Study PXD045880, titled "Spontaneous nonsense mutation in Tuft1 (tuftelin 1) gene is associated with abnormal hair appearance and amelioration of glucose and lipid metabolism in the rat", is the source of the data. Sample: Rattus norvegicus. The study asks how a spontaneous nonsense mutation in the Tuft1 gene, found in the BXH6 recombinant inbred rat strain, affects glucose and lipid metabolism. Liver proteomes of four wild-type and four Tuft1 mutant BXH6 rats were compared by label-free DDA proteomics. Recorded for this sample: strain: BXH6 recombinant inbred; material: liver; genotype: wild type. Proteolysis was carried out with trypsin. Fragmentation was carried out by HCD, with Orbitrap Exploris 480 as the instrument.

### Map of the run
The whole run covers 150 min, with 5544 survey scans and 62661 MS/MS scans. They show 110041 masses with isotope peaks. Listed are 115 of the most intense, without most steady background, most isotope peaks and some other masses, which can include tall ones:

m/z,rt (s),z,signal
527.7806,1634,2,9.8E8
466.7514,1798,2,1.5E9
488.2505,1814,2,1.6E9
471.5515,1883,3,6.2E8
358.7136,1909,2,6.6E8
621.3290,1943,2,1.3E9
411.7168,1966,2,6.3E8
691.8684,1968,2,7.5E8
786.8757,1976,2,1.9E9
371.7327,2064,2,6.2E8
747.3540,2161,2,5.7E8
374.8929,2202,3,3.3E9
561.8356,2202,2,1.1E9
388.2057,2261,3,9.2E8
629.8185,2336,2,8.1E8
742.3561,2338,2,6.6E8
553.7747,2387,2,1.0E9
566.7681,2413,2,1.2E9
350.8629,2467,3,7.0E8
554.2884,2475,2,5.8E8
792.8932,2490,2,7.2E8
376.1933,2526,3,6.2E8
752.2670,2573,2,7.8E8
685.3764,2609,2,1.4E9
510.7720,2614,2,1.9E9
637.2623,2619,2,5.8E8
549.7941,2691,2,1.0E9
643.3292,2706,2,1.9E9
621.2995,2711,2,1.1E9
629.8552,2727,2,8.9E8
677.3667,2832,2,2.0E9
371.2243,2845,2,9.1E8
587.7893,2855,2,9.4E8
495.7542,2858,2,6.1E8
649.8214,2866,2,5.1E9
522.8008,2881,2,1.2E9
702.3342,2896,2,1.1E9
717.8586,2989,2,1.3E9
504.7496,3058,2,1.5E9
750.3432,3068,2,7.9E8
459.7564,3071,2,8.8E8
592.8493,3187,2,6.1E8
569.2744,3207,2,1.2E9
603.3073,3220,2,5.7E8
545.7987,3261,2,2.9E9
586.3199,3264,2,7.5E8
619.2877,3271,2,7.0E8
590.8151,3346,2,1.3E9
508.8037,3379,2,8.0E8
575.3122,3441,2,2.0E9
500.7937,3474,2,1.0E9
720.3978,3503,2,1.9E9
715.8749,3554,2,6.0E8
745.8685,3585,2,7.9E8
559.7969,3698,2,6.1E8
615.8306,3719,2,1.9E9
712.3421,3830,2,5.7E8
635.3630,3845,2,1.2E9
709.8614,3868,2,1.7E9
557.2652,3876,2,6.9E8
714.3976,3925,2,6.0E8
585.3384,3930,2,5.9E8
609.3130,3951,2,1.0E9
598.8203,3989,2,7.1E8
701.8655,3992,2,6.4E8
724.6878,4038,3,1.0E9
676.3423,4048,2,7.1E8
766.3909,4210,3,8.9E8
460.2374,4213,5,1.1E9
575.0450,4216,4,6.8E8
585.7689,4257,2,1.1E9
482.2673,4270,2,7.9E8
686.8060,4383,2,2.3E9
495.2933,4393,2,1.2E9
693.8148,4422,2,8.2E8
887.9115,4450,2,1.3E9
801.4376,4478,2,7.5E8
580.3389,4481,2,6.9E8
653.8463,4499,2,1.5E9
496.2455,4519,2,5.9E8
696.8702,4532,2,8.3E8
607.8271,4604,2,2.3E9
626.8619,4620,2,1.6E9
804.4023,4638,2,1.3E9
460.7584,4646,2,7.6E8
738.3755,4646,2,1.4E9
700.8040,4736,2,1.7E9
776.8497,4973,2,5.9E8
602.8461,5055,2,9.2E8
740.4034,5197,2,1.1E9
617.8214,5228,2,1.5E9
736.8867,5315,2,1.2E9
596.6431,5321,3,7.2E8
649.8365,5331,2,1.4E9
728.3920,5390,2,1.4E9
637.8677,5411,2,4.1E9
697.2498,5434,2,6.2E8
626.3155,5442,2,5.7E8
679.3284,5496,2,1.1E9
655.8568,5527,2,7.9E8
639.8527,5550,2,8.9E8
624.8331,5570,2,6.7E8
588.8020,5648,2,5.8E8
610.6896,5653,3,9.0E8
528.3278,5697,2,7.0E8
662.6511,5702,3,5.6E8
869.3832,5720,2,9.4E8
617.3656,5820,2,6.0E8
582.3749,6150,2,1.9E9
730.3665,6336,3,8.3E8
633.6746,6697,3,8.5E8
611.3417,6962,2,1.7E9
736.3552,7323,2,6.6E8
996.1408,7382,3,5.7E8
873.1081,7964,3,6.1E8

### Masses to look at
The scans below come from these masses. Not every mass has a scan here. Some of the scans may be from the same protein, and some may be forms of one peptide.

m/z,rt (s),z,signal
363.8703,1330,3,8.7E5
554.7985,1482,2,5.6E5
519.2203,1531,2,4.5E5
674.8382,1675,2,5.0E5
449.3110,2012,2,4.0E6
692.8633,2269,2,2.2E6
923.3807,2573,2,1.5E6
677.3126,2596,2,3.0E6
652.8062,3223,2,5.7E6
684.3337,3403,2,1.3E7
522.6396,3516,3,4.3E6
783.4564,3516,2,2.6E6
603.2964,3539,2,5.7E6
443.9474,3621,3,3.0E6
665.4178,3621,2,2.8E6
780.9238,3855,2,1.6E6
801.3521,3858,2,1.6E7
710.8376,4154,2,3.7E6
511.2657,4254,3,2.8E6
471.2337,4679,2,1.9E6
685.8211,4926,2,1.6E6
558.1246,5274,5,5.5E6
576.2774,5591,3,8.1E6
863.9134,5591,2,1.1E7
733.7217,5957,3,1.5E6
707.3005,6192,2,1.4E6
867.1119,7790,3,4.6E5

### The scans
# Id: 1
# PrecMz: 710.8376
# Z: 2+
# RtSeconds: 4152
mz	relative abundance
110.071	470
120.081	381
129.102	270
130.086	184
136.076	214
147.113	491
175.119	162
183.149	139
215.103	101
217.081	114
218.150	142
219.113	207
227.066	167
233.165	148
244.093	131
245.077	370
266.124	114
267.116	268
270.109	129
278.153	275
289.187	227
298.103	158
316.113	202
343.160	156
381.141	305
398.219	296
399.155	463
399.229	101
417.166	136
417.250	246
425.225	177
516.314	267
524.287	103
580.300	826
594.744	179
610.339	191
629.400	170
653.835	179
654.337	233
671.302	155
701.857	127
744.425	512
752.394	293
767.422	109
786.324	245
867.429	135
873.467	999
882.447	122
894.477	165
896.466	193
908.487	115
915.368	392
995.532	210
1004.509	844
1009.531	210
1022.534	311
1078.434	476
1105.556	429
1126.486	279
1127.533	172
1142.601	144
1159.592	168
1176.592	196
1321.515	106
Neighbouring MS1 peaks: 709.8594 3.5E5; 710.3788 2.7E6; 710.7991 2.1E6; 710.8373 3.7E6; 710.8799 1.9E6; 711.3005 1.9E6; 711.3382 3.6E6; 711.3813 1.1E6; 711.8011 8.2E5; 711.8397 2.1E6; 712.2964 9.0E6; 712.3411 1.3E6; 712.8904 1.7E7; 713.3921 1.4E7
Best hit: EDATMEDIVQAAK
Match probability: 99%
Ions assigned: 129.102 y1-H2O | 130.086 y1-NH3 | 147.113 y1 | 217.081 a2 | 218.150 y2 | 227.066 b2-H2O | 245.077 b2 | 289.187 y3 | 298.103 b3-H2O | 316.113 b3 | 399.155 b4-H2O | 417.166 b4 | 417.250 y4 | 516.314 y5 | 629.400 y6 | 744.425 y7 | 873.467 y8 | 1004.509 y9 | 1105.556 y10 | 1176.592 y11
Probable co-eluting peptide: IFHQQLEVFMK (2+, m/z 710.38): 278.153 y2 | 398.219 b3 | 524.287 y4 | 654.337 b5 | 767.422 b6 | 894.477 y7 | 896.466 b7 | 995.532 b8 | 1022.534 y8 | 1142.601 b9 | 1159.592 y9

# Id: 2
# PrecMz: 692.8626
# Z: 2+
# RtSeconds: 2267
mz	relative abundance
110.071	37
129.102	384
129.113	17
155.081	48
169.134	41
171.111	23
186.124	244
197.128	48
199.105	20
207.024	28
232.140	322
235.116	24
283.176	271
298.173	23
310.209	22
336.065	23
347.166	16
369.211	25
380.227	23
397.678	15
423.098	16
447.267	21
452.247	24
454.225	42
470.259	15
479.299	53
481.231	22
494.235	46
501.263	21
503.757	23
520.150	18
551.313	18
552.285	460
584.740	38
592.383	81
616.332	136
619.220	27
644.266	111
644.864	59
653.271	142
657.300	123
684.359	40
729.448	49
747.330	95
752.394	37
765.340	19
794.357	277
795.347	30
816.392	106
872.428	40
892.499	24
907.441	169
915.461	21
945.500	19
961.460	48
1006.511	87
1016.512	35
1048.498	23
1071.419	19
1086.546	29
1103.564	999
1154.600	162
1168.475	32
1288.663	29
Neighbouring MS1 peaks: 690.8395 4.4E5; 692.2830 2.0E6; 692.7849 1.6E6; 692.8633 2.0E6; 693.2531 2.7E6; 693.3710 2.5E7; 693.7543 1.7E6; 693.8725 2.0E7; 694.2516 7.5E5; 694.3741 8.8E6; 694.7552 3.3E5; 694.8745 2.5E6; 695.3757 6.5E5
Best hit: TPVATVPAM[+15.9949]PQEK
Match probability: 90%
Ions assigned: 129.102 y1-H2O | 171.111 a2 | 199.105 b2 | 298.173 b3 | 369.211 b4 | 452.247 b5-H2O | 470.259 b5 | 501.263 y4 | 551.313 b6-H2O | 684.359 prec-NH3²⁺ | 752.394 y7-CH4SO | 816.392 y7 | 915.461 y8 | 1016.512 y9

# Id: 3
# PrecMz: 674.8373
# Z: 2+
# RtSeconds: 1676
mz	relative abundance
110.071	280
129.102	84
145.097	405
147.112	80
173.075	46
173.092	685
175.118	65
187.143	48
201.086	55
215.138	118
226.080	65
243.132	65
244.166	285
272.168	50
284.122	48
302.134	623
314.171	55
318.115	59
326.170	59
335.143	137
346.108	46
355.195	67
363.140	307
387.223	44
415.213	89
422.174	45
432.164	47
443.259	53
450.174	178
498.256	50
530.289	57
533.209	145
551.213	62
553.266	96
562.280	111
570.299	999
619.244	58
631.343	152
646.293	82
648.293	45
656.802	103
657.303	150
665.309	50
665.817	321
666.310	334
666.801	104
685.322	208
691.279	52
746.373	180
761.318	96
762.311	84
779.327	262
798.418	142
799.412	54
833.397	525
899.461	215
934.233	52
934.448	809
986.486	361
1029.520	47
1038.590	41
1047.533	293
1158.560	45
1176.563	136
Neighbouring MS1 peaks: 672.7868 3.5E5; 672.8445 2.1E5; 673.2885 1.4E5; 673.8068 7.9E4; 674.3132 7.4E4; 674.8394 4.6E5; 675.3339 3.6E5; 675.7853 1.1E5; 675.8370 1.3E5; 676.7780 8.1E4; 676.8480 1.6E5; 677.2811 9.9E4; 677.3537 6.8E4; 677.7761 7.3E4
Best hit: TAELTSDTSAQPK
Match probability: 99%
Ions assigned: 129.102 y1-H2O | 145.097 a2 | 147.112 y1 | 173.092 b2 | 187.143 internal LT-CO | 201.086 internal AE | 215.138 internal LT | 243.132 internal EL | 244.166 y2 | 284.122 b3-H2O | 302.134 b3 | 314.171 internal AEL | 355.195 y3-NH3 | 387.223 a4 | 415.213 b4 | 443.259 y4 | 498.256 b5-H2O | 530.289 y5 | 631.343 y6 | 665.817 prec-H2O²⁺ | 666.310 prec-NH3²⁺ | 746.373 y7 | 833.397 y8 | 934.448 y9 | 1029.520 y10-H2O | 1047.533 y10 | 1158.560 y11-H2O | 1176.563 y11

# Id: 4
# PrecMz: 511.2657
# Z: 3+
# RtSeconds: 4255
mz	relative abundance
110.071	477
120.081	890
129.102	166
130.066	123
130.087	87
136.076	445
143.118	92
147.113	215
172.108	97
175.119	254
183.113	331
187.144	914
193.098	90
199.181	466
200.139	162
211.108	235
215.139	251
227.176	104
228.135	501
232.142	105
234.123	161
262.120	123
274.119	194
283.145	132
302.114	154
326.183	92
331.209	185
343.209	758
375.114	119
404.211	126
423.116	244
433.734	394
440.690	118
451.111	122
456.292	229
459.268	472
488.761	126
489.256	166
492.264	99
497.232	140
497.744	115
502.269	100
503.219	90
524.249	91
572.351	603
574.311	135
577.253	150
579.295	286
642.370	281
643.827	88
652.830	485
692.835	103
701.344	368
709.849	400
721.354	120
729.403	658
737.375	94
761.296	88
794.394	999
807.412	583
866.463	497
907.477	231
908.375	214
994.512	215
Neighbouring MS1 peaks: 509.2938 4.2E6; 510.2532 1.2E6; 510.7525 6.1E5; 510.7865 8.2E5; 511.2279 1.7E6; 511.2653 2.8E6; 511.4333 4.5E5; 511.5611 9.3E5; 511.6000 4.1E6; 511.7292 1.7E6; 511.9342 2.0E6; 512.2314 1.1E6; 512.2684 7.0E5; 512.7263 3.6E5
Best hit: LNFYQHSWLPAR
Match probability: 99%
Ions assigned: 110.071 imm. H | 120.081 imm. F | 136.076 imm. Y | 172.108 y3²⁺ | 175.119 y1 | 200.139 a2 | 211.108 b2-NH3 | 228.135 b2 | 234.123 internal NF-CO | 262.120 internal NF | 274.119 internal SW | 326.183 y3-NH3 | 343.209 y3 | 433.734 y7²⁺ | 456.292 y4 | 488.761 y8-H2O²⁺ | 489.256 y8-NH3²⁺ | 579.295 y9²⁺ | 642.370 y5 | 643.827 b10²⁺ | 652.830 y10²⁺ | 701.344 y11-NH3²⁺ | 709.849 y11²⁺ | 729.403 y6 | 866.463 y7 | 994.512 y8

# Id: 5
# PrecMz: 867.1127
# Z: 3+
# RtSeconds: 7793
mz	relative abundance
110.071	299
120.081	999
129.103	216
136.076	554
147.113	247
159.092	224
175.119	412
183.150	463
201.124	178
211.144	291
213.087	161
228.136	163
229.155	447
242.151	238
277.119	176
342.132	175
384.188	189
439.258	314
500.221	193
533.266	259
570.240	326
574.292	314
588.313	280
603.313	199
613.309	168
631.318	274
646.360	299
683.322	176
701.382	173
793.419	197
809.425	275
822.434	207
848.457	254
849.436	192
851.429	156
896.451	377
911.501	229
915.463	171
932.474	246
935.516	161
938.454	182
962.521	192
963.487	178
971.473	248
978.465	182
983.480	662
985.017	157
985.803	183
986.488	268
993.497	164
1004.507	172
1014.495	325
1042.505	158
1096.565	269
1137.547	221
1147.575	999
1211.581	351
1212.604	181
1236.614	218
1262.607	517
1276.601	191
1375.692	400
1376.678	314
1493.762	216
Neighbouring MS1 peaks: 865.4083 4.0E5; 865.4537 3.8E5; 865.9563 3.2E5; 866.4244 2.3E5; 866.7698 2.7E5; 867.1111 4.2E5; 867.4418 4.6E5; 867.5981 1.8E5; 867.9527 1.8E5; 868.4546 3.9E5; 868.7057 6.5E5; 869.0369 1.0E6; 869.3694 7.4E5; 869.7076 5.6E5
Best hit: EM[+15.9949]IQLPGTQPILDPSDFLGLQDR
Match probability: 90%
Ions assigned: 120.081 imm. F | 175.119 y1 | 213.087 b2-CH4SO | 384.188 internal PGTQ | 439.258 internal PILD | 500.221 b4-H2O | 574.292 y10²⁺ | 588.313 y5 | 613.309 b5-H2O | 631.318 b5 | 793.419 y14²⁺ | 822.434 b8-CH4SO | 848.457 y7 | 963.487 y8 | 985.017 y18²⁺ | 1014.495 b9 | 1096.565 y20-H2O²⁺ | 1147.575 y10 | 1262.607 y11 | 1375.692 y12

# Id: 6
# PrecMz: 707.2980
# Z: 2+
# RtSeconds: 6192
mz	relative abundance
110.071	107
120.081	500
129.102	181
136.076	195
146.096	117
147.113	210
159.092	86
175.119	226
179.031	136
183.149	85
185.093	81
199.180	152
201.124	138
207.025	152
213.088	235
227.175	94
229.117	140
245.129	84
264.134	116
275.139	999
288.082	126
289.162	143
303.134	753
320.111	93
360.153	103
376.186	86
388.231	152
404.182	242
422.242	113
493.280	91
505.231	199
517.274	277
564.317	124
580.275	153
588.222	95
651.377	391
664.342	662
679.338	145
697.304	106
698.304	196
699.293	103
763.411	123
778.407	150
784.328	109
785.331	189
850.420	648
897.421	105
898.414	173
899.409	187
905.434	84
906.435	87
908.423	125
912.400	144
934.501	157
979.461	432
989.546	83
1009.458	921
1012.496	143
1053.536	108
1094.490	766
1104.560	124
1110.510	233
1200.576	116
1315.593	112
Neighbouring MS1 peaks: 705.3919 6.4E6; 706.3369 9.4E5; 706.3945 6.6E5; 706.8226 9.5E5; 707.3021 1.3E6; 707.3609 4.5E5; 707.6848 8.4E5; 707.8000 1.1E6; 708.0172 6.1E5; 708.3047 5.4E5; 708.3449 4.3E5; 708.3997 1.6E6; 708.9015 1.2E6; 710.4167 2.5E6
Best hit: GC[+45.9877]IDEWFEVNR
Match probability: 99%
Ions assigned: 120.081 imm. F | 159.092 imm. W | 175.119 y1 | 179.031 a2 | 207.025 b2 | 289.162 y2 | 320.111 b3 | 376.186 internal FEV | 388.231 y3 | 517.274 y4 | 664.342 y5 | 850.420 y6 | 979.461 y7 | 1094.490 y8

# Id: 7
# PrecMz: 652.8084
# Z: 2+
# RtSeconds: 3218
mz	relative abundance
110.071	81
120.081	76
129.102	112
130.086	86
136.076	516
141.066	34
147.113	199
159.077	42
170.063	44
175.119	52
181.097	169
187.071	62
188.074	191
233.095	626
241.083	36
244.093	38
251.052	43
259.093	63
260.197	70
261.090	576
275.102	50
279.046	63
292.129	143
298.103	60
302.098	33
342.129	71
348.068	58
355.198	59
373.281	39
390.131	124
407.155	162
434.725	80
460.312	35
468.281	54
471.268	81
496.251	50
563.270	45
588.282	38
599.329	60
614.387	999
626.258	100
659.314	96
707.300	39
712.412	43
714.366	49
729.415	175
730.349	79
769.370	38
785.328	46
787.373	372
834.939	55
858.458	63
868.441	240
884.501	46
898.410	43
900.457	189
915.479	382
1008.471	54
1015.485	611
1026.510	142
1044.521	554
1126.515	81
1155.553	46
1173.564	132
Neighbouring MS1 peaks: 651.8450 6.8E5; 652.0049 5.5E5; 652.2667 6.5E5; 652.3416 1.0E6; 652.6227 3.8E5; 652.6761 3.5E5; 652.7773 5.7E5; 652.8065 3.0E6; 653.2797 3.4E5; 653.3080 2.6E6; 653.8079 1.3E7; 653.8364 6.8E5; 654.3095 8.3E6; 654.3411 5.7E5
Best hit: MEEGEDPGSLIK
Match probability: 99%
Ions assigned: 129.102 y1-H2O | 130.086 y1-NH3 | 147.113 y1 | 159.077 internal EG-CO | 187.071 internal EG | 233.095 a2 | 241.083 internal EE-H2O | 259.093 internal EE | 260.197 y2 | 261.090 b2 | 302.098 internal GED | 342.129 internal EDP | 355.198 internal PGSL | 373.281 y3 | 390.131 b3 | 460.312 y4 | 468.281 internal PGSLI | 614.387 y6 | 729.415 y7 | 858.458 y8 | 915.479 y9 | 1026.510 y10-H2O | 1044.521 y10 | 1155.553 y11-H2O | 1173.564 y11
Probable co-eluting peptide: YQDLGAYYSAR (2+, m/z 653.80): 175.119 y1 | 292.129 b2 | 407.155 b3 | 496.251 y4 | 659.314 y5 | 730.349 y6 | 787.373 y7 | 900.457 y8 | 1015.485 y9

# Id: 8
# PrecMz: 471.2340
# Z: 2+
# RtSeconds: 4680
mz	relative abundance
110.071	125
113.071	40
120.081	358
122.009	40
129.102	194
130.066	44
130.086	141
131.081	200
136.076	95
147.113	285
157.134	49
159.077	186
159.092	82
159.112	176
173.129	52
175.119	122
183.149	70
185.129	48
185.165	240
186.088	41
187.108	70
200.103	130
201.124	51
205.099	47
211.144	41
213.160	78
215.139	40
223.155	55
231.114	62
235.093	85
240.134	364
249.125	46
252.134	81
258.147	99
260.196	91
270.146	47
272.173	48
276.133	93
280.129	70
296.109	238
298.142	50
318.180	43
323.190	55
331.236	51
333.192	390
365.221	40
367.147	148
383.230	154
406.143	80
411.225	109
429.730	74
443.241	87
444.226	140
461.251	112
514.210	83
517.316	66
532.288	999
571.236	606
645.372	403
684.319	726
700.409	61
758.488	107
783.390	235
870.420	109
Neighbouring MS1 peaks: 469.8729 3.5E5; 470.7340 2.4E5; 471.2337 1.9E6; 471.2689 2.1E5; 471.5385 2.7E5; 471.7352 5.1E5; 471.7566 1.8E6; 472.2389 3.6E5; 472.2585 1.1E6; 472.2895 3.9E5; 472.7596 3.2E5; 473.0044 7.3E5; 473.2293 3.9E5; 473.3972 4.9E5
Best hit: ASVLGFAC[+45.9877]K
Match probability: 99%
Ions assigned: 120.081 imm. F | 129.102 y1-H2O | 130.086 y1-NH3 | 131.081 a2 | 147.113 y1 | 159.077 b2 | 159.112 internal SV-CO | 185.165 internal VL-CO | 187.108 internal SV | 205.099 internal GF | 213.160 internal VL | 240.134 b3-H2O | 258.147 b3 | 276.133 internal GFA | 296.109 y2 | 318.180 internal LGF | 367.147 y3 | 514.210 y4 | 571.236 y5 | 684.319 y6 | 783.390 y7 | 870.420 y8

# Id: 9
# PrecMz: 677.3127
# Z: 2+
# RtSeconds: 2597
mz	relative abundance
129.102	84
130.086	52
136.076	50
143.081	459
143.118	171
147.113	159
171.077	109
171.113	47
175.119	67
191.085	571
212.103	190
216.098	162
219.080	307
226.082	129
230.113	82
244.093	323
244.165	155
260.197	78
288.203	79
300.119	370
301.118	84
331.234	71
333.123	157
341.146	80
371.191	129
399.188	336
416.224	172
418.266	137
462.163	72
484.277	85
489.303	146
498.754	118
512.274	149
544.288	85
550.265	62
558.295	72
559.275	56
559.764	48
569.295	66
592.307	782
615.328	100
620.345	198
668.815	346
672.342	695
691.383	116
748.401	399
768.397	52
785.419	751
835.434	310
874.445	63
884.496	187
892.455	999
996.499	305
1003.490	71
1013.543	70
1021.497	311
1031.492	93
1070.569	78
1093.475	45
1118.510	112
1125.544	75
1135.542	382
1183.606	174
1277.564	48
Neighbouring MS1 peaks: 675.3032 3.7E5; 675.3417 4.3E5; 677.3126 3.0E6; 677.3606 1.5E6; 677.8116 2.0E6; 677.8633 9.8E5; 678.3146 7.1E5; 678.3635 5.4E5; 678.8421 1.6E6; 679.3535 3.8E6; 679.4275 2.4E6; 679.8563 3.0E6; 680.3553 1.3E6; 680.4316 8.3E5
Best hit: SMNEGSGAMASALK
Match probability: 99%
Ions assigned: 129.102 y1-H2O | 130.086 y1-NH3 | 147.113 y1 | 191.085 a2 | 212.103 internal ASA-H2O | 216.098 internal SGA | 219.080 b2 | 230.113 internal ASA | 260.197 y2 | 331.234 y3 | 333.123 b3 | 418.266 y4 | 462.163 b4 | 489.303 y5 | 559.764 y12-NH3²⁺ | 620.345 y6 | 691.383 y7 | 748.401 y8 | 835.434 y9 | 874.445 y10-H2O | 892.455 y10 | 1003.490 y11-H2O | 1021.497 y11 | 1118.510 y12-NH3 | 1135.542 y12

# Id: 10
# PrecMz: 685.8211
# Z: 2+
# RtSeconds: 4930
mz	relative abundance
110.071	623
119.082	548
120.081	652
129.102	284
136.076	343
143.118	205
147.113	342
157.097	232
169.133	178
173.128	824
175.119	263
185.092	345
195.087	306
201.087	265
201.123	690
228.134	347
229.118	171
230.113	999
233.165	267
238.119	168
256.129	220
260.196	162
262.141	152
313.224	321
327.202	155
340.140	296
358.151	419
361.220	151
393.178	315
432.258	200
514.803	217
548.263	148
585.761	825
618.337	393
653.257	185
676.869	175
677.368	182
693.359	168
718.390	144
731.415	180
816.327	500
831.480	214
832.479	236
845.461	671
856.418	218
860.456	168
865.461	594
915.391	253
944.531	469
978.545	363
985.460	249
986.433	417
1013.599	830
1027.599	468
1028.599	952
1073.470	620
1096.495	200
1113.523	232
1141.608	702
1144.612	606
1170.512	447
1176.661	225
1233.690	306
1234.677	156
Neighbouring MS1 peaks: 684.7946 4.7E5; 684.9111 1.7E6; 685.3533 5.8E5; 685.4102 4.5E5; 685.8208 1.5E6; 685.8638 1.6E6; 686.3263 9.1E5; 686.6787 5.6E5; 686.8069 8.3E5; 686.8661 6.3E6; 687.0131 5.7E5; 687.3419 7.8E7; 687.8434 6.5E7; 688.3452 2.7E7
Best hit: SLPSAVYC[+45.9877]IEDK
Match probability: 99%
Ions assigned: 129.102 y1-H2O | 136.076 imm. Y | 147.113 y1 | 173.128 a2 | 201.123 b2 | 238.119 internal PSA-H2O | 256.129 internal PSA | 262.141 y2 | 585.761 y10²⁺ | 653.257 y5 | 718.390 b7 | 816.327 y6 | 915.391 y7 | 986.433 y8 | 1073.470 y9 | 1170.512 y10
Probable co-eluting peptide: TQYIFNNMVLK (2+, m/z 685.86): 230.113 b2 | 260.196 y2 | 393.178 b3 | 865.461 y7 | 978.545 y8 | 1141.608 y9

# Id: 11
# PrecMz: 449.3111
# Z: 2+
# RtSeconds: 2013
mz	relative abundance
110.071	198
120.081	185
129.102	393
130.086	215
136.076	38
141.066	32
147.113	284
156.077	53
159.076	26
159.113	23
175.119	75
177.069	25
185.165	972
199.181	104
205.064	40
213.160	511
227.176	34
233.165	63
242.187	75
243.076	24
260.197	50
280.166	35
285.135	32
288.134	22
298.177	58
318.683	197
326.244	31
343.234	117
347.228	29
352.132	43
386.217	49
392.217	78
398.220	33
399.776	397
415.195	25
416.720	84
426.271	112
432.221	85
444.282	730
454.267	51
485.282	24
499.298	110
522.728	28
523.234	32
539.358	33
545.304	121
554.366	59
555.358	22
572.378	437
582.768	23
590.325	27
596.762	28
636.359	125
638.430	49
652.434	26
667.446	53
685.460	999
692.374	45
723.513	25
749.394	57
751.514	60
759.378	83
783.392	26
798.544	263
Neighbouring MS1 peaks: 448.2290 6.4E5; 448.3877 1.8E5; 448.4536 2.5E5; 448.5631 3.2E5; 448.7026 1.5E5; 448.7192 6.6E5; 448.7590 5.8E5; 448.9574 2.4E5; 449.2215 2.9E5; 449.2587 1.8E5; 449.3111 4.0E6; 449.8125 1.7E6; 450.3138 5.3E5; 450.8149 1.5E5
Best hit: VLIKPSIK
Match probability: 99%
Ions assigned: 129.102 y1-H2O | 130.086 y1-NH3 | 147.113 y1 | 185.165 a2 | 199.181 internal LI-CO | 213.160 b2 | 227.176 internal LI | 242.187 y2-H2O | 260.197 y2 | 280.166 internal PSI-H2O | 298.177 internal PSI | 326.244 b3 | 343.234 y6²⁺ | 347.228 y3 | 399.776 y7²⁺ | 426.271 y4-H2O | 444.282 y4 | 554.366 y5-H2O | 572.378 y5 | 667.446 y6-H2O | 685.460 y6 | 723.513 a7 | 751.514 b7 | 798.544 y7

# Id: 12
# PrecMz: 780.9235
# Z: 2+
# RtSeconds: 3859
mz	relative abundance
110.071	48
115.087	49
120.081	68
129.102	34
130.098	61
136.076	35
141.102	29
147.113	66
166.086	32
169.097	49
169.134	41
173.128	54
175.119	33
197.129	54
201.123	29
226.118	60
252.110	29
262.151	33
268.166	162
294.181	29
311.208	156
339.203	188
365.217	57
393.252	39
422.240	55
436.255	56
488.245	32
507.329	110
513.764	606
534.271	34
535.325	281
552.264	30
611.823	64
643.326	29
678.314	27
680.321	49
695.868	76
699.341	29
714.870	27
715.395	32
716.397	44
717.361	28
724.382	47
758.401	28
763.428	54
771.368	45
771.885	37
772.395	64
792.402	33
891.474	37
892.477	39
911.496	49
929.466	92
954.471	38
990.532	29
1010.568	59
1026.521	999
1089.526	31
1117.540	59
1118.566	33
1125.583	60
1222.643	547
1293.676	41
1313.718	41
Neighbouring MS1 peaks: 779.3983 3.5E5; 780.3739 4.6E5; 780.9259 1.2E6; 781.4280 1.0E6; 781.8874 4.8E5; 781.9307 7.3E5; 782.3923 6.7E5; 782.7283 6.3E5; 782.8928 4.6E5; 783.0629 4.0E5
Best hit: LGPAPVPPGSLSPESR
Match probability: 99%
Ions assigned: 141.102 internal PA-CO | 169.097 internal PA | 169.134 internal PV-CO | 173.128 internal SL-CO | 175.119 y1 | 197.129 internal PV | 201.123 internal SL | 226.118 internal GPA | 262.151 y2 | 268.166 b3 | 294.181 internal PVP | 311.208 a4 | 339.203 b4 | 365.217 internal PAPV | 436.255 b5 | 488.245 y4 | 507.329 a6 | 513.764 y10²⁺ | 535.325 b6 | 611.823 y12²⁺ | 695.868 y14²⁺ | 724.382 y15²⁺ | 929.466 y9 | 1026.521 y10 | 1125.583 y11 | 1222.643 y12 | 1293.676 y13

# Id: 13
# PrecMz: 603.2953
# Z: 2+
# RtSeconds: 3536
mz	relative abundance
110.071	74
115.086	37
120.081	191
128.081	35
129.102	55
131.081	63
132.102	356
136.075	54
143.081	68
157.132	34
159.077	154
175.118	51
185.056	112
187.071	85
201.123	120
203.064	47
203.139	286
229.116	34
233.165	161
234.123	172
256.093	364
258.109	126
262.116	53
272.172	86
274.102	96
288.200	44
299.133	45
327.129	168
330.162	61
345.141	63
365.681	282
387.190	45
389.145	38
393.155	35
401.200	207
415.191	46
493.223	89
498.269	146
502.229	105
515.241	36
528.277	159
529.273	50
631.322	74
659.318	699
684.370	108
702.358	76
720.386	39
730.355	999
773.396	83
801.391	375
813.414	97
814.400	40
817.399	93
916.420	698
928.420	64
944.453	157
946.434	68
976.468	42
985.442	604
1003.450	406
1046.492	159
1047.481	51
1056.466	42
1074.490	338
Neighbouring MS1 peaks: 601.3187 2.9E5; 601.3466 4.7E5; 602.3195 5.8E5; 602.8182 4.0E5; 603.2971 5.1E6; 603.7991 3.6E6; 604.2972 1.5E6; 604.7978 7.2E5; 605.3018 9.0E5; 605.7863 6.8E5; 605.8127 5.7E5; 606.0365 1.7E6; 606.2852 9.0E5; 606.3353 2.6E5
Best hit: REELMAADSAL
Match probability: 99%
Ions assigned: 115.086 internal AA-CO | 131.081 internal SA-CO | 132.102 y1 | 143.081 internal AA | 159.077 internal SA | 185.056 internal DS-H2O | 187.071 internal AD | 203.064 internal DS | 203.139 y2 | 256.093 internal ADS-H2O | 258.109 internal AAD | 274.102 internal ADS | 330.162 b5²⁺ | 345.141 internal AADS | 365.681 b6²⁺ | 387.190 y4-H2O | 401.200 b7²⁺ | 415.191 b3 | 493.223 b9-H2O²⁺ | 502.229 b9²⁺ | 528.277 b4 | 631.322 a5 | 659.318 b5 | 702.358 a6 | 730.355 b6 | 773.396 a7 | 801.391 b7 | 916.420 b8 | 985.442 b9-H2O | 1003.450 b9 | 1046.492 a10 | 1074.490 b10

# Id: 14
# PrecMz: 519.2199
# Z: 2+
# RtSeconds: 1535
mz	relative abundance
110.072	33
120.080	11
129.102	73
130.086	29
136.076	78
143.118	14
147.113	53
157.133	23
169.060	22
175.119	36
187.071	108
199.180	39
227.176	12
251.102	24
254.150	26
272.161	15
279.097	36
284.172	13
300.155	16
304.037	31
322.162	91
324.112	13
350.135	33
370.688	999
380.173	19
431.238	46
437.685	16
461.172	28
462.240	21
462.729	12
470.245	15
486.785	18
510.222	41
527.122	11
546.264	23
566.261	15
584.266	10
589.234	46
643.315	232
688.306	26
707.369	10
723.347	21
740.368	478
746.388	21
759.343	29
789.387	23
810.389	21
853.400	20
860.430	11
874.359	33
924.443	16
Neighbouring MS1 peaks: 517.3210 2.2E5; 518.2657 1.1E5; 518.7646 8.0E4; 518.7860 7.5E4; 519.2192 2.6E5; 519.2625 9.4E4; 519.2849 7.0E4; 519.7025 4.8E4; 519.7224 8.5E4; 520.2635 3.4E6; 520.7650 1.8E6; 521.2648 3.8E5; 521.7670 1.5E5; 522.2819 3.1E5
Best hit: YDAVQHC[+45.9877]R
Match probability: 99%
Ions assigned: 110.072 imm. H | 136.076 imm. Y | 175.119 y1 | 251.102 a2 | 279.097 b2 | 324.112 y2 | 350.135 b3 | 380.173 y6²⁺ | 437.685 y7²⁺ | 461.172 y3 | 510.222 prec-H2O²⁺ | 589.234 y4 | 688.306 y5 | 759.343 y6 | 874.359 y7

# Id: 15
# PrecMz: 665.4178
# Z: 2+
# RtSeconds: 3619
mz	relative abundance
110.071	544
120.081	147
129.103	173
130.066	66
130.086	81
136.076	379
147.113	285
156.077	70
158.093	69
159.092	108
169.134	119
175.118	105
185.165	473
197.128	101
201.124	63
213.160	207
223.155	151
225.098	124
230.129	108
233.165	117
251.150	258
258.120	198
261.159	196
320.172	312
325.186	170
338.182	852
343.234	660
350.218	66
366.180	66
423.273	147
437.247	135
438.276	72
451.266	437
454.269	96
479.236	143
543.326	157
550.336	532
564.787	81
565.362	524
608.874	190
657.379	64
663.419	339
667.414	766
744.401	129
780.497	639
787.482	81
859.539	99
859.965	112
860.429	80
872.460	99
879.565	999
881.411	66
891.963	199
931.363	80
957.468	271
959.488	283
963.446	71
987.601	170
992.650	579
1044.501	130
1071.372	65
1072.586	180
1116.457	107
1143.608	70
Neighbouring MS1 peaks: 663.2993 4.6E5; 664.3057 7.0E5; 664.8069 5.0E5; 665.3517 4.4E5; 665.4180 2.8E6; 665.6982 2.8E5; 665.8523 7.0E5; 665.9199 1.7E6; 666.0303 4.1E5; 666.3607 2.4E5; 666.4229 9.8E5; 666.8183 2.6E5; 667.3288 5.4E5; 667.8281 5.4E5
Best hit: ISHLVLPVQPVK
Match probability: 99%
Ions assigned: 110.071 imm. H | 129.103 y1-H2O | 130.086 y1-NH3 | 147.113 y1 | 169.134 internal PV-CO | 185.165 internal LV-CO | 197.128 internal PV | 201.124 b2 | 213.160 internal LV | 223.155 internal HL-CO | 225.098 internal SH | 251.150 internal HL | 320.172 b3-H2O | 325.186 internal PVQ | 338.182 b3 | 343.234 y3 | 350.218 internal HLV | 423.273 a4 | 437.247 internal SHLV | 451.266 b4 | 454.269 y4-NH3 | 550.336 b5 | 565.362 y10²⁺ | 608.874 y11²⁺ | 663.419 b6 | 667.414 y6 | 780.497 y7 | 859.539 b8 | 879.565 y8 | 987.601 b9 | 992.650 y9
Probable co-eluting peptide: WALSQSNPSALR (2+, m/z 665.36): 175.118 y1 | 543.326 y5 | 744.401 y7 | 872.460 y8 | 959.488 y9 | 1143.608 y11

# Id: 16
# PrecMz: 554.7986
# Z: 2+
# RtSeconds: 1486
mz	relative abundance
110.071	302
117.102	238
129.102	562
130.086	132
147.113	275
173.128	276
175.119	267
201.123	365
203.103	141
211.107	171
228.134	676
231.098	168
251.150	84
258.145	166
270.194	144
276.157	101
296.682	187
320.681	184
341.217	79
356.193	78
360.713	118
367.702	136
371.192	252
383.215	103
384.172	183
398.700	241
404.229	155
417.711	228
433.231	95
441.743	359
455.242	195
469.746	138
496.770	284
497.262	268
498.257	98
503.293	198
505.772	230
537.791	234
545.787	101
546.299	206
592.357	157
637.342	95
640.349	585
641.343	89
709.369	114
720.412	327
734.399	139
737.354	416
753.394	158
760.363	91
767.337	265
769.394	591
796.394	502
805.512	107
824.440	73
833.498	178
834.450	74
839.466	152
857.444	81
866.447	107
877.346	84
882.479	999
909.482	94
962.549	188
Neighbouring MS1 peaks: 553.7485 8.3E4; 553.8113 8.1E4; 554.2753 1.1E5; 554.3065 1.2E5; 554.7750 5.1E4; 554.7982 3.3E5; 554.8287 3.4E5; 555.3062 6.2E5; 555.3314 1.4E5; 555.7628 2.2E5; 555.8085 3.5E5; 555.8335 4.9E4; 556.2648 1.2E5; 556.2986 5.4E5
Best hit: IGNALQEAHR
Match probability: 90%
Ions assigned: 110.071 imm. H | 175.119 y1 | 356.193 b4 | 383.215 y3 | 469.746 y8²⁺ | 498.257 y9²⁺ | 545.787 prec-H2O²⁺ | 753.394 y6 | 824.440 y7
Probable co-eluting peptide: RLPPQQIEK (2+, m/z 554.83): 147.113 y1 | 270.194 b2 | 276.157 y2 | 592.357 b5 | 720.412 b6 | 833.498 b7 | 839.466 y7 | 962.549 b8

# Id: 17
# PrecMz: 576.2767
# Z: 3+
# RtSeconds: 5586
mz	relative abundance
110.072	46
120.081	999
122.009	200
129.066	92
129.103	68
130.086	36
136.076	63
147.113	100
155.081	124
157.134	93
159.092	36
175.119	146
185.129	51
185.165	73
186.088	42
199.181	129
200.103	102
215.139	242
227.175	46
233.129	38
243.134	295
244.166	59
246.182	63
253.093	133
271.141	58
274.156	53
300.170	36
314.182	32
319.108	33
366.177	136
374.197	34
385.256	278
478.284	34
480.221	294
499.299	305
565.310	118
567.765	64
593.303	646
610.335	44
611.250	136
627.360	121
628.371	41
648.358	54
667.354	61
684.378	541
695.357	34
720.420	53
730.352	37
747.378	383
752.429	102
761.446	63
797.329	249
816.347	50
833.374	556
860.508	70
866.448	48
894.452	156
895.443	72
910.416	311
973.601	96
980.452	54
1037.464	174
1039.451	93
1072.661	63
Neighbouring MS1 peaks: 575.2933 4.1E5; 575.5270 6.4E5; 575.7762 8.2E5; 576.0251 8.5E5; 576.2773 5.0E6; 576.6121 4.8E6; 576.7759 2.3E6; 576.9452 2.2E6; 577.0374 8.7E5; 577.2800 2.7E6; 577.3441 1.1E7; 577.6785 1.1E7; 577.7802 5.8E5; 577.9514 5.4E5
Best hit: DHINLPGFC[+45.9877]GQNPLR
Match probability: 99%
Ions assigned: 110.072 imm. H | 120.081 imm. F | 155.081 internal PG | 175.119 y1 | 186.088 internal GQ | 253.093 b2 | 314.182 y5²⁺ | 366.177 b3 | 374.197 b7²⁺ | 385.256 y3 | 480.221 b4 | 499.299 y4 | 565.310 a5 | 567.765 y10²⁺ | 593.303 b5 | 610.335 y5-NH3 | 627.360 y5 | 667.354 y6-NH3 | 684.378 y6 | 730.352 b7-NH3 | 747.378 b7 | 816.347 y7-NH3 | 833.374 y7 | 866.448 a8 | 894.452 b8 | 980.452 y8 | 1037.464 y9

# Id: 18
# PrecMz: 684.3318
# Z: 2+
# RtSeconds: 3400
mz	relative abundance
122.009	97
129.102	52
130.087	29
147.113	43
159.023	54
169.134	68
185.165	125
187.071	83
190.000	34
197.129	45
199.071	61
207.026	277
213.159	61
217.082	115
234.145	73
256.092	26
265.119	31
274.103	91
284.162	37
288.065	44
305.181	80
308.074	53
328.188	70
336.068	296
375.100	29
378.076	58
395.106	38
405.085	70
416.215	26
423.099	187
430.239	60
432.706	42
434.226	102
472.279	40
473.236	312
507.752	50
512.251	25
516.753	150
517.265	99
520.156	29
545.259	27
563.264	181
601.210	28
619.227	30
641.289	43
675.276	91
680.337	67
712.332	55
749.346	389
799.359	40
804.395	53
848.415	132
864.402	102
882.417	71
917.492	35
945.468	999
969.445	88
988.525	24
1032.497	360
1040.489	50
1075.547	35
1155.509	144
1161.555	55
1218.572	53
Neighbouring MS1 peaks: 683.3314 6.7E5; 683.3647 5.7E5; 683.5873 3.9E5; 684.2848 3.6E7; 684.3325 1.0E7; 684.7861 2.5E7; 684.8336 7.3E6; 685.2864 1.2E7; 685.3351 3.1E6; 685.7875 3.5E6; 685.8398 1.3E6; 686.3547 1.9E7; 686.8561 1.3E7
Best hit: EYSALSNMPVEK
Match probability: 90%
Ions assigned: 129.102 y1-H2O | 130.087 y1-NH3 | 147.113 y1 | 265.119 a2 | 472.279 y4 | 804.395 y7 | 988.525 y9 | 1075.547 y10
Probable co-eluting peptide: C[+45.9877]GESPVWEEASK (2+, m/z 684.29): 207.026 b2 | 234.145 y2 | 305.181 y3 | 336.068 b3 | 423.099 b4 | 434.226 y4 | 520.156 b5 | 619.227 b6 | 749.346 y6 | 848.415 y7 | 945.468 y8 | 1032.497 y9 | 1161.555 y10 | 1218.572 y11

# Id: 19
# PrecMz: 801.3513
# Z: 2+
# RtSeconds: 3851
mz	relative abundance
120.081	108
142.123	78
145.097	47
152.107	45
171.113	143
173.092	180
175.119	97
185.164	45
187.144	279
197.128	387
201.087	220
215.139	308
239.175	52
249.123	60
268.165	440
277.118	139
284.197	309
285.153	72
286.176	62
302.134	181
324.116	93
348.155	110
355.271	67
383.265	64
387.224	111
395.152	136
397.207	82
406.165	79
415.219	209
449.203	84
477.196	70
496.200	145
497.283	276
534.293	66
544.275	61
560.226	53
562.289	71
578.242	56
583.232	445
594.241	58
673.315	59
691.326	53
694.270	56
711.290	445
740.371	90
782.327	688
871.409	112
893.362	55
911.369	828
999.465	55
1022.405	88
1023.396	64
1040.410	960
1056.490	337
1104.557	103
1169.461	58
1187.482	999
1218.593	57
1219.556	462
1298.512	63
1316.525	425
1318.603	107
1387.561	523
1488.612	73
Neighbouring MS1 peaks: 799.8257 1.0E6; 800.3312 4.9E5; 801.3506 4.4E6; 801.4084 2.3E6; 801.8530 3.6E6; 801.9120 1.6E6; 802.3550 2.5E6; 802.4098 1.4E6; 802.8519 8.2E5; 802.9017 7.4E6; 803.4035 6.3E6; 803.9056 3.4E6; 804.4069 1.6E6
Best hit: LTAEFEEAQSTAC[+45.9877]R
Match probability: 99%
Ions assigned: 120.081 imm. F | 145.097 internal TA-CO | 173.092 internal TA | 175.119 y1 | 187.144 a2 | 197.128 b2-H2O | 201.087 internal AE | 215.139 b2 | 249.123 internal EF-CO | 268.165 b3-H2O | 277.118 internal EF | 286.176 b3 | 302.134 internal TAE | 324.116 y2 | 348.155 internal AEF | 387.224 a4 | 395.152 y3 | 397.207 b4-H2O | 415.219 b4 | 449.203 internal TAEF | 477.196 internal AEFE | 496.200 y4 | 534.293 a5 | 544.275 b5-H2O | 562.289 b5 | 583.232 y5 | 594.241 y10²⁺ | 673.315 b6-H2O | 691.326 b6 | 694.270 y6-NH3 | 711.290 y6 | 782.327 y7 | 893.362 y8-H2O | 911.369 y8 | 1022.405 y9-H2O | 1023.396 y9-NH3 | 1040.410 y9 | 1169.461 y10-H2O | 1187.482 y10 | 1298.512 y11-H2O | 1316.525 y11 | 1387.561 y12 | 1488.612 y13

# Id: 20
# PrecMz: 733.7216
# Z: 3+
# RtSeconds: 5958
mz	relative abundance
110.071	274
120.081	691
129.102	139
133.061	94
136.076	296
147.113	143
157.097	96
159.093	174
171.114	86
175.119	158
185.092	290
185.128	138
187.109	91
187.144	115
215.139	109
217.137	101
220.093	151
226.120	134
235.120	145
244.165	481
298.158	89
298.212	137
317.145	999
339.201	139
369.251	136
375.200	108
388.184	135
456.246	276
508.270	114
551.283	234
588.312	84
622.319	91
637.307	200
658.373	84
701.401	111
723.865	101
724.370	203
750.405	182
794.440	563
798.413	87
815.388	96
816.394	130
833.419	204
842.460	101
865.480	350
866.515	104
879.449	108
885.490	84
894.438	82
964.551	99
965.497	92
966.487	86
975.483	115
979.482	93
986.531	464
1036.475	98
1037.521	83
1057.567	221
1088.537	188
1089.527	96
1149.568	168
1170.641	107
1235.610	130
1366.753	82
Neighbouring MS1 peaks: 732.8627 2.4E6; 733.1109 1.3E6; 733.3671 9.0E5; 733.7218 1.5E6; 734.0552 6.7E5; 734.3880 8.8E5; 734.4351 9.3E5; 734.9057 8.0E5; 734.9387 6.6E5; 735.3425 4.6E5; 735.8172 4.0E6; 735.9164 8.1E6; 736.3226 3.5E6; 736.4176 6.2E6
Best hit: FGSSVAGNIPTGFVAPQIPDPK
Match probability: 90%
Ions assigned: 120.081 imm. F | 129.102 y1-H2O | 147.113 y1 | 244.165 y2 | 339.201 internal PQI | 456.246 y4 | 551.283 internal PQIPD | 794.440 y7 | 816.394 b9-NH3 | 833.419 b9 | 865.480 y8 | 964.551 y9 | 1088.537 b12 | 1235.610 b13 | 1366.753 y13

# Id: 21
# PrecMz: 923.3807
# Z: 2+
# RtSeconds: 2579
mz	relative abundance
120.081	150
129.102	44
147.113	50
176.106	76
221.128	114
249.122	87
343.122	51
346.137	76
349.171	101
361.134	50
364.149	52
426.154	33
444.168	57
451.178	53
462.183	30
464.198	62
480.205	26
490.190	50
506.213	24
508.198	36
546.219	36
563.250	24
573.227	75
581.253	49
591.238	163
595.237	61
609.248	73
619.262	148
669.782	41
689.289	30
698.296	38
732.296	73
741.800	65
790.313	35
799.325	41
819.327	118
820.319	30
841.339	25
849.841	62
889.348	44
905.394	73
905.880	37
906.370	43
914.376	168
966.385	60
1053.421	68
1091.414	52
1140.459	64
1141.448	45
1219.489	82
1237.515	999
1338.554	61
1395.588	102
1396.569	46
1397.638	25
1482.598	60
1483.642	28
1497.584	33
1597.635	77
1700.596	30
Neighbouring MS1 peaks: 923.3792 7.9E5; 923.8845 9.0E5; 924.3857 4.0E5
Best hit: FTDSGTPSSFSHMDSDK
Match probability: 99%
Ions assigned: 120.081 imm. F | 129.102 y1-H2O | 147.113 y1 | 221.128 a2 | 249.122 b2 | 346.137 b3-H2O | 349.171 y3 | 361.134 internal TDSG | 364.149 b3 | 451.178 b4 | 464.198 y4 | 480.205 a5 | 490.190 b5-H2O | 508.198 b5 | 581.253 a6 | 591.238 b6-H2O | 595.237 y5 | 609.248 b6 | 619.262 y11²⁺ | 669.782 y12²⁺ | 689.289 y13-H2O²⁺ | 698.296 y13²⁺ | 732.296 y6 | 741.800 y14²⁺ | 790.313 y15-H2O²⁺ | 799.325 y15²⁺ | 819.327 y7 | 841.339 b16-H2O²⁺ | 849.841 y16²⁺ | 914.376 prec-H2O²⁺ | 966.385 y8 | 1053.421 y9 | 1140.459 y10 | 1219.489 y11-H2O | 1237.515 y11 | 1338.554 y12 | 1395.588 y13 | 1482.598 y14 | 1497.584 b14 | 1597.635 y15

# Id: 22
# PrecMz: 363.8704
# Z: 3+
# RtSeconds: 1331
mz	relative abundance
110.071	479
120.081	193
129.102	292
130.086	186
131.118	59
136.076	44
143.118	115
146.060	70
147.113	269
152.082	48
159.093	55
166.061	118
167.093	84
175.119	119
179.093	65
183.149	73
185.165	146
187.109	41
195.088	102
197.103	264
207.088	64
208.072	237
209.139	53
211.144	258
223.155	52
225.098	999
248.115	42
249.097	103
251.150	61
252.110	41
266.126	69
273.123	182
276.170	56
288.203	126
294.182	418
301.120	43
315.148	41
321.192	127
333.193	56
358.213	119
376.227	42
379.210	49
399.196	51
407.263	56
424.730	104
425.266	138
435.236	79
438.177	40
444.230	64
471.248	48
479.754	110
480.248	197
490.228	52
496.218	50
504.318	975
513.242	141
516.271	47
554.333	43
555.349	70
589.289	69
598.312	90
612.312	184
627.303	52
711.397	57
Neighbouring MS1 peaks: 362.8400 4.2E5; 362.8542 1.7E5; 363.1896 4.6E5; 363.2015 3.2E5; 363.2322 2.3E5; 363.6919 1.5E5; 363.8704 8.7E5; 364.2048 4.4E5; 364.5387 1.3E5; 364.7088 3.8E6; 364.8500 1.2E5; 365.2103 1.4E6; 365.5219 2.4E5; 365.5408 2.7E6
Best hit: LQHLHQWK
Match probability: 99%
Ions assigned: 110.071 imm. H | 129.102 y1-H2O | 130.086 y1-NH3 | 147.113 y1 | 159.093 imm. W | 333.193 y2 | 379.210 b3 | 424.730 y6²⁺ | 444.230 y3-NH3 | 480.248 y7-NH3²⁺ | 598.312 y4 | 711.397 y5

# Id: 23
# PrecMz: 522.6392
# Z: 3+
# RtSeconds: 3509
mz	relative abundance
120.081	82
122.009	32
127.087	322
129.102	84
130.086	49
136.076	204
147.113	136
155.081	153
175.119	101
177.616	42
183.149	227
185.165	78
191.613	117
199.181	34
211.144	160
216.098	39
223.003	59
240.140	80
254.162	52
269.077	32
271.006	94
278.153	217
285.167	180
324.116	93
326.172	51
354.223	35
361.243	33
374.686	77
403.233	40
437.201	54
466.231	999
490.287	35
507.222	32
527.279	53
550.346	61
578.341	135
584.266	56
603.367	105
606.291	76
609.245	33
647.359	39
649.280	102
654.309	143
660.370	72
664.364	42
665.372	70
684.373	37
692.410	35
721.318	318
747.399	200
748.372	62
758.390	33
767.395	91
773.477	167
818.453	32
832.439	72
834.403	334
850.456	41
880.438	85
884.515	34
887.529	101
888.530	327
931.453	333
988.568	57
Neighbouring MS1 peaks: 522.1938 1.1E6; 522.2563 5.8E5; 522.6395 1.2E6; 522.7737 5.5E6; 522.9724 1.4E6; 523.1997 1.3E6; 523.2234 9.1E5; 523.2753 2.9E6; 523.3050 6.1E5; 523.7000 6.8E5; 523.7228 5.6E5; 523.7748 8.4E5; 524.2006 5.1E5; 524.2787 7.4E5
Best hit: RQPPVSQGLLETLK
Match probability: 99%
Ions assigned: 129.102 y1-H2O | 130.086 y1-NH3 | 147.113 y1 | 191.613 b3²⁺ | 240.140 b4²⁺ | 285.167 b2 | 354.223 a3 | 361.243 y3 | 490.287 y4 | 550.346 a5 | 578.341 b5 | 603.367 y5 | 647.359 b6-H2O | 665.372 b6 | 773.477 y7 | 832.439 b8-H2O | 850.456 b8 | 884.515 y8-NH3 | 988.568 y9
Probable co-eluting peptide: IPLDVNDMK (2+, m/z 522.77): 211.144 b2 | 278.153 y2 | 507.222 y4 | 606.291 y5 | 721.318 y6 | 767.395 b7 | 834.403 y7 | 931.453 y8

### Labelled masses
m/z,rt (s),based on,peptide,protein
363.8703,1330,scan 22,LQHLHQWK,Wars2
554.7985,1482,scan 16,IGNALQEAHR,Col6a5
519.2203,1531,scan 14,YDAVQHC[+45.9877]R,Pcyt1a
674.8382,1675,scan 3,TAELTSDTSAQPK,Zc3h4
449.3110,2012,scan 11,VLIKPSIK,Fmo1
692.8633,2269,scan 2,TPVATVPAM[+15.9949]PQEK,Rrbp1
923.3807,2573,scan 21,FTDSGTPSSFSHMDSDK,Tor1aip2
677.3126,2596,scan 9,SMNEGSGAMASALK,Mpi
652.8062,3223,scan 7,MEEGEDPGSLIK,Tmem205
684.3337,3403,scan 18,EYSALSNMPVEK,Enpep
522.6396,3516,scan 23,RQPPVSQGLLETLK,Slc26a1
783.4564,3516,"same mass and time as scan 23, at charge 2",RQPPVSQGLLETLK,Slc26a1
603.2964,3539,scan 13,REELMAADSAL,Slc26a1
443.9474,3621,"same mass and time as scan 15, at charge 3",ISHLVLPVQPVK,Tor1aip2
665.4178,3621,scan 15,ISHLVLPVQPVK,Tor1aip2
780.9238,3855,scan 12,LGPAPVPPGSLSPESR,Adpgk
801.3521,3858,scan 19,LTAEFEEAQSTAC[+45.9877]R,Rrbp1
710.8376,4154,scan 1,EDATMEDIVQAAK,Abcb11
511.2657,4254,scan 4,LNFYQHSWLPAR,Myg1
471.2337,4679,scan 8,ASVLGFAC[+45.9877]K,Enpep
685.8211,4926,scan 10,SLPSAVYC[+45.9877]IEDK,Sart1
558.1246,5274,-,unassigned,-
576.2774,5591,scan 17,DHINLPGFC[+45.9877]GQNPLR,Pnp
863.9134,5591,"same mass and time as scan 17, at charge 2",DHINLPGFC[+45.9877]GQNPLR,Pnp
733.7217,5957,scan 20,FGSSVAGNIPTGFVAPQIPDPK,Slc26a1
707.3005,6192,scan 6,GC[+45.9877]IDEWFEVNR,Znrf2
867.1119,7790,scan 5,EM[+15.9949]IQLPGTQPILDPSDFLGLQDR,Fdxr

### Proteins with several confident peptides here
- Scans 2 and 19: 2 peptides of Ribosome-binding protein 1 (Rrbp1, F1M853). These scans cover residues 119-131 and 1354-1367 of its 1453 residues.
- Scans 8 and 18: 2 peptides of Glutamyl aminopeptidase (Enpep, P50123). These scans cover residues 244-255 and 737-745 of its 945 residues.
- Scans 13, 20 and 23: 3 peptides of Sulfate anion transporter 1 (Slc26a1, P45380). These scans cover residues 19-32, 319-340 and 693-703 of its 703 residues.
- Scans 15 and 21: 2 peptides of Torsin-1A-interacting protein 2 (Tor1aip2, Q6P752). These scans cover residues 534-550 and 558-569 of its 578 residues.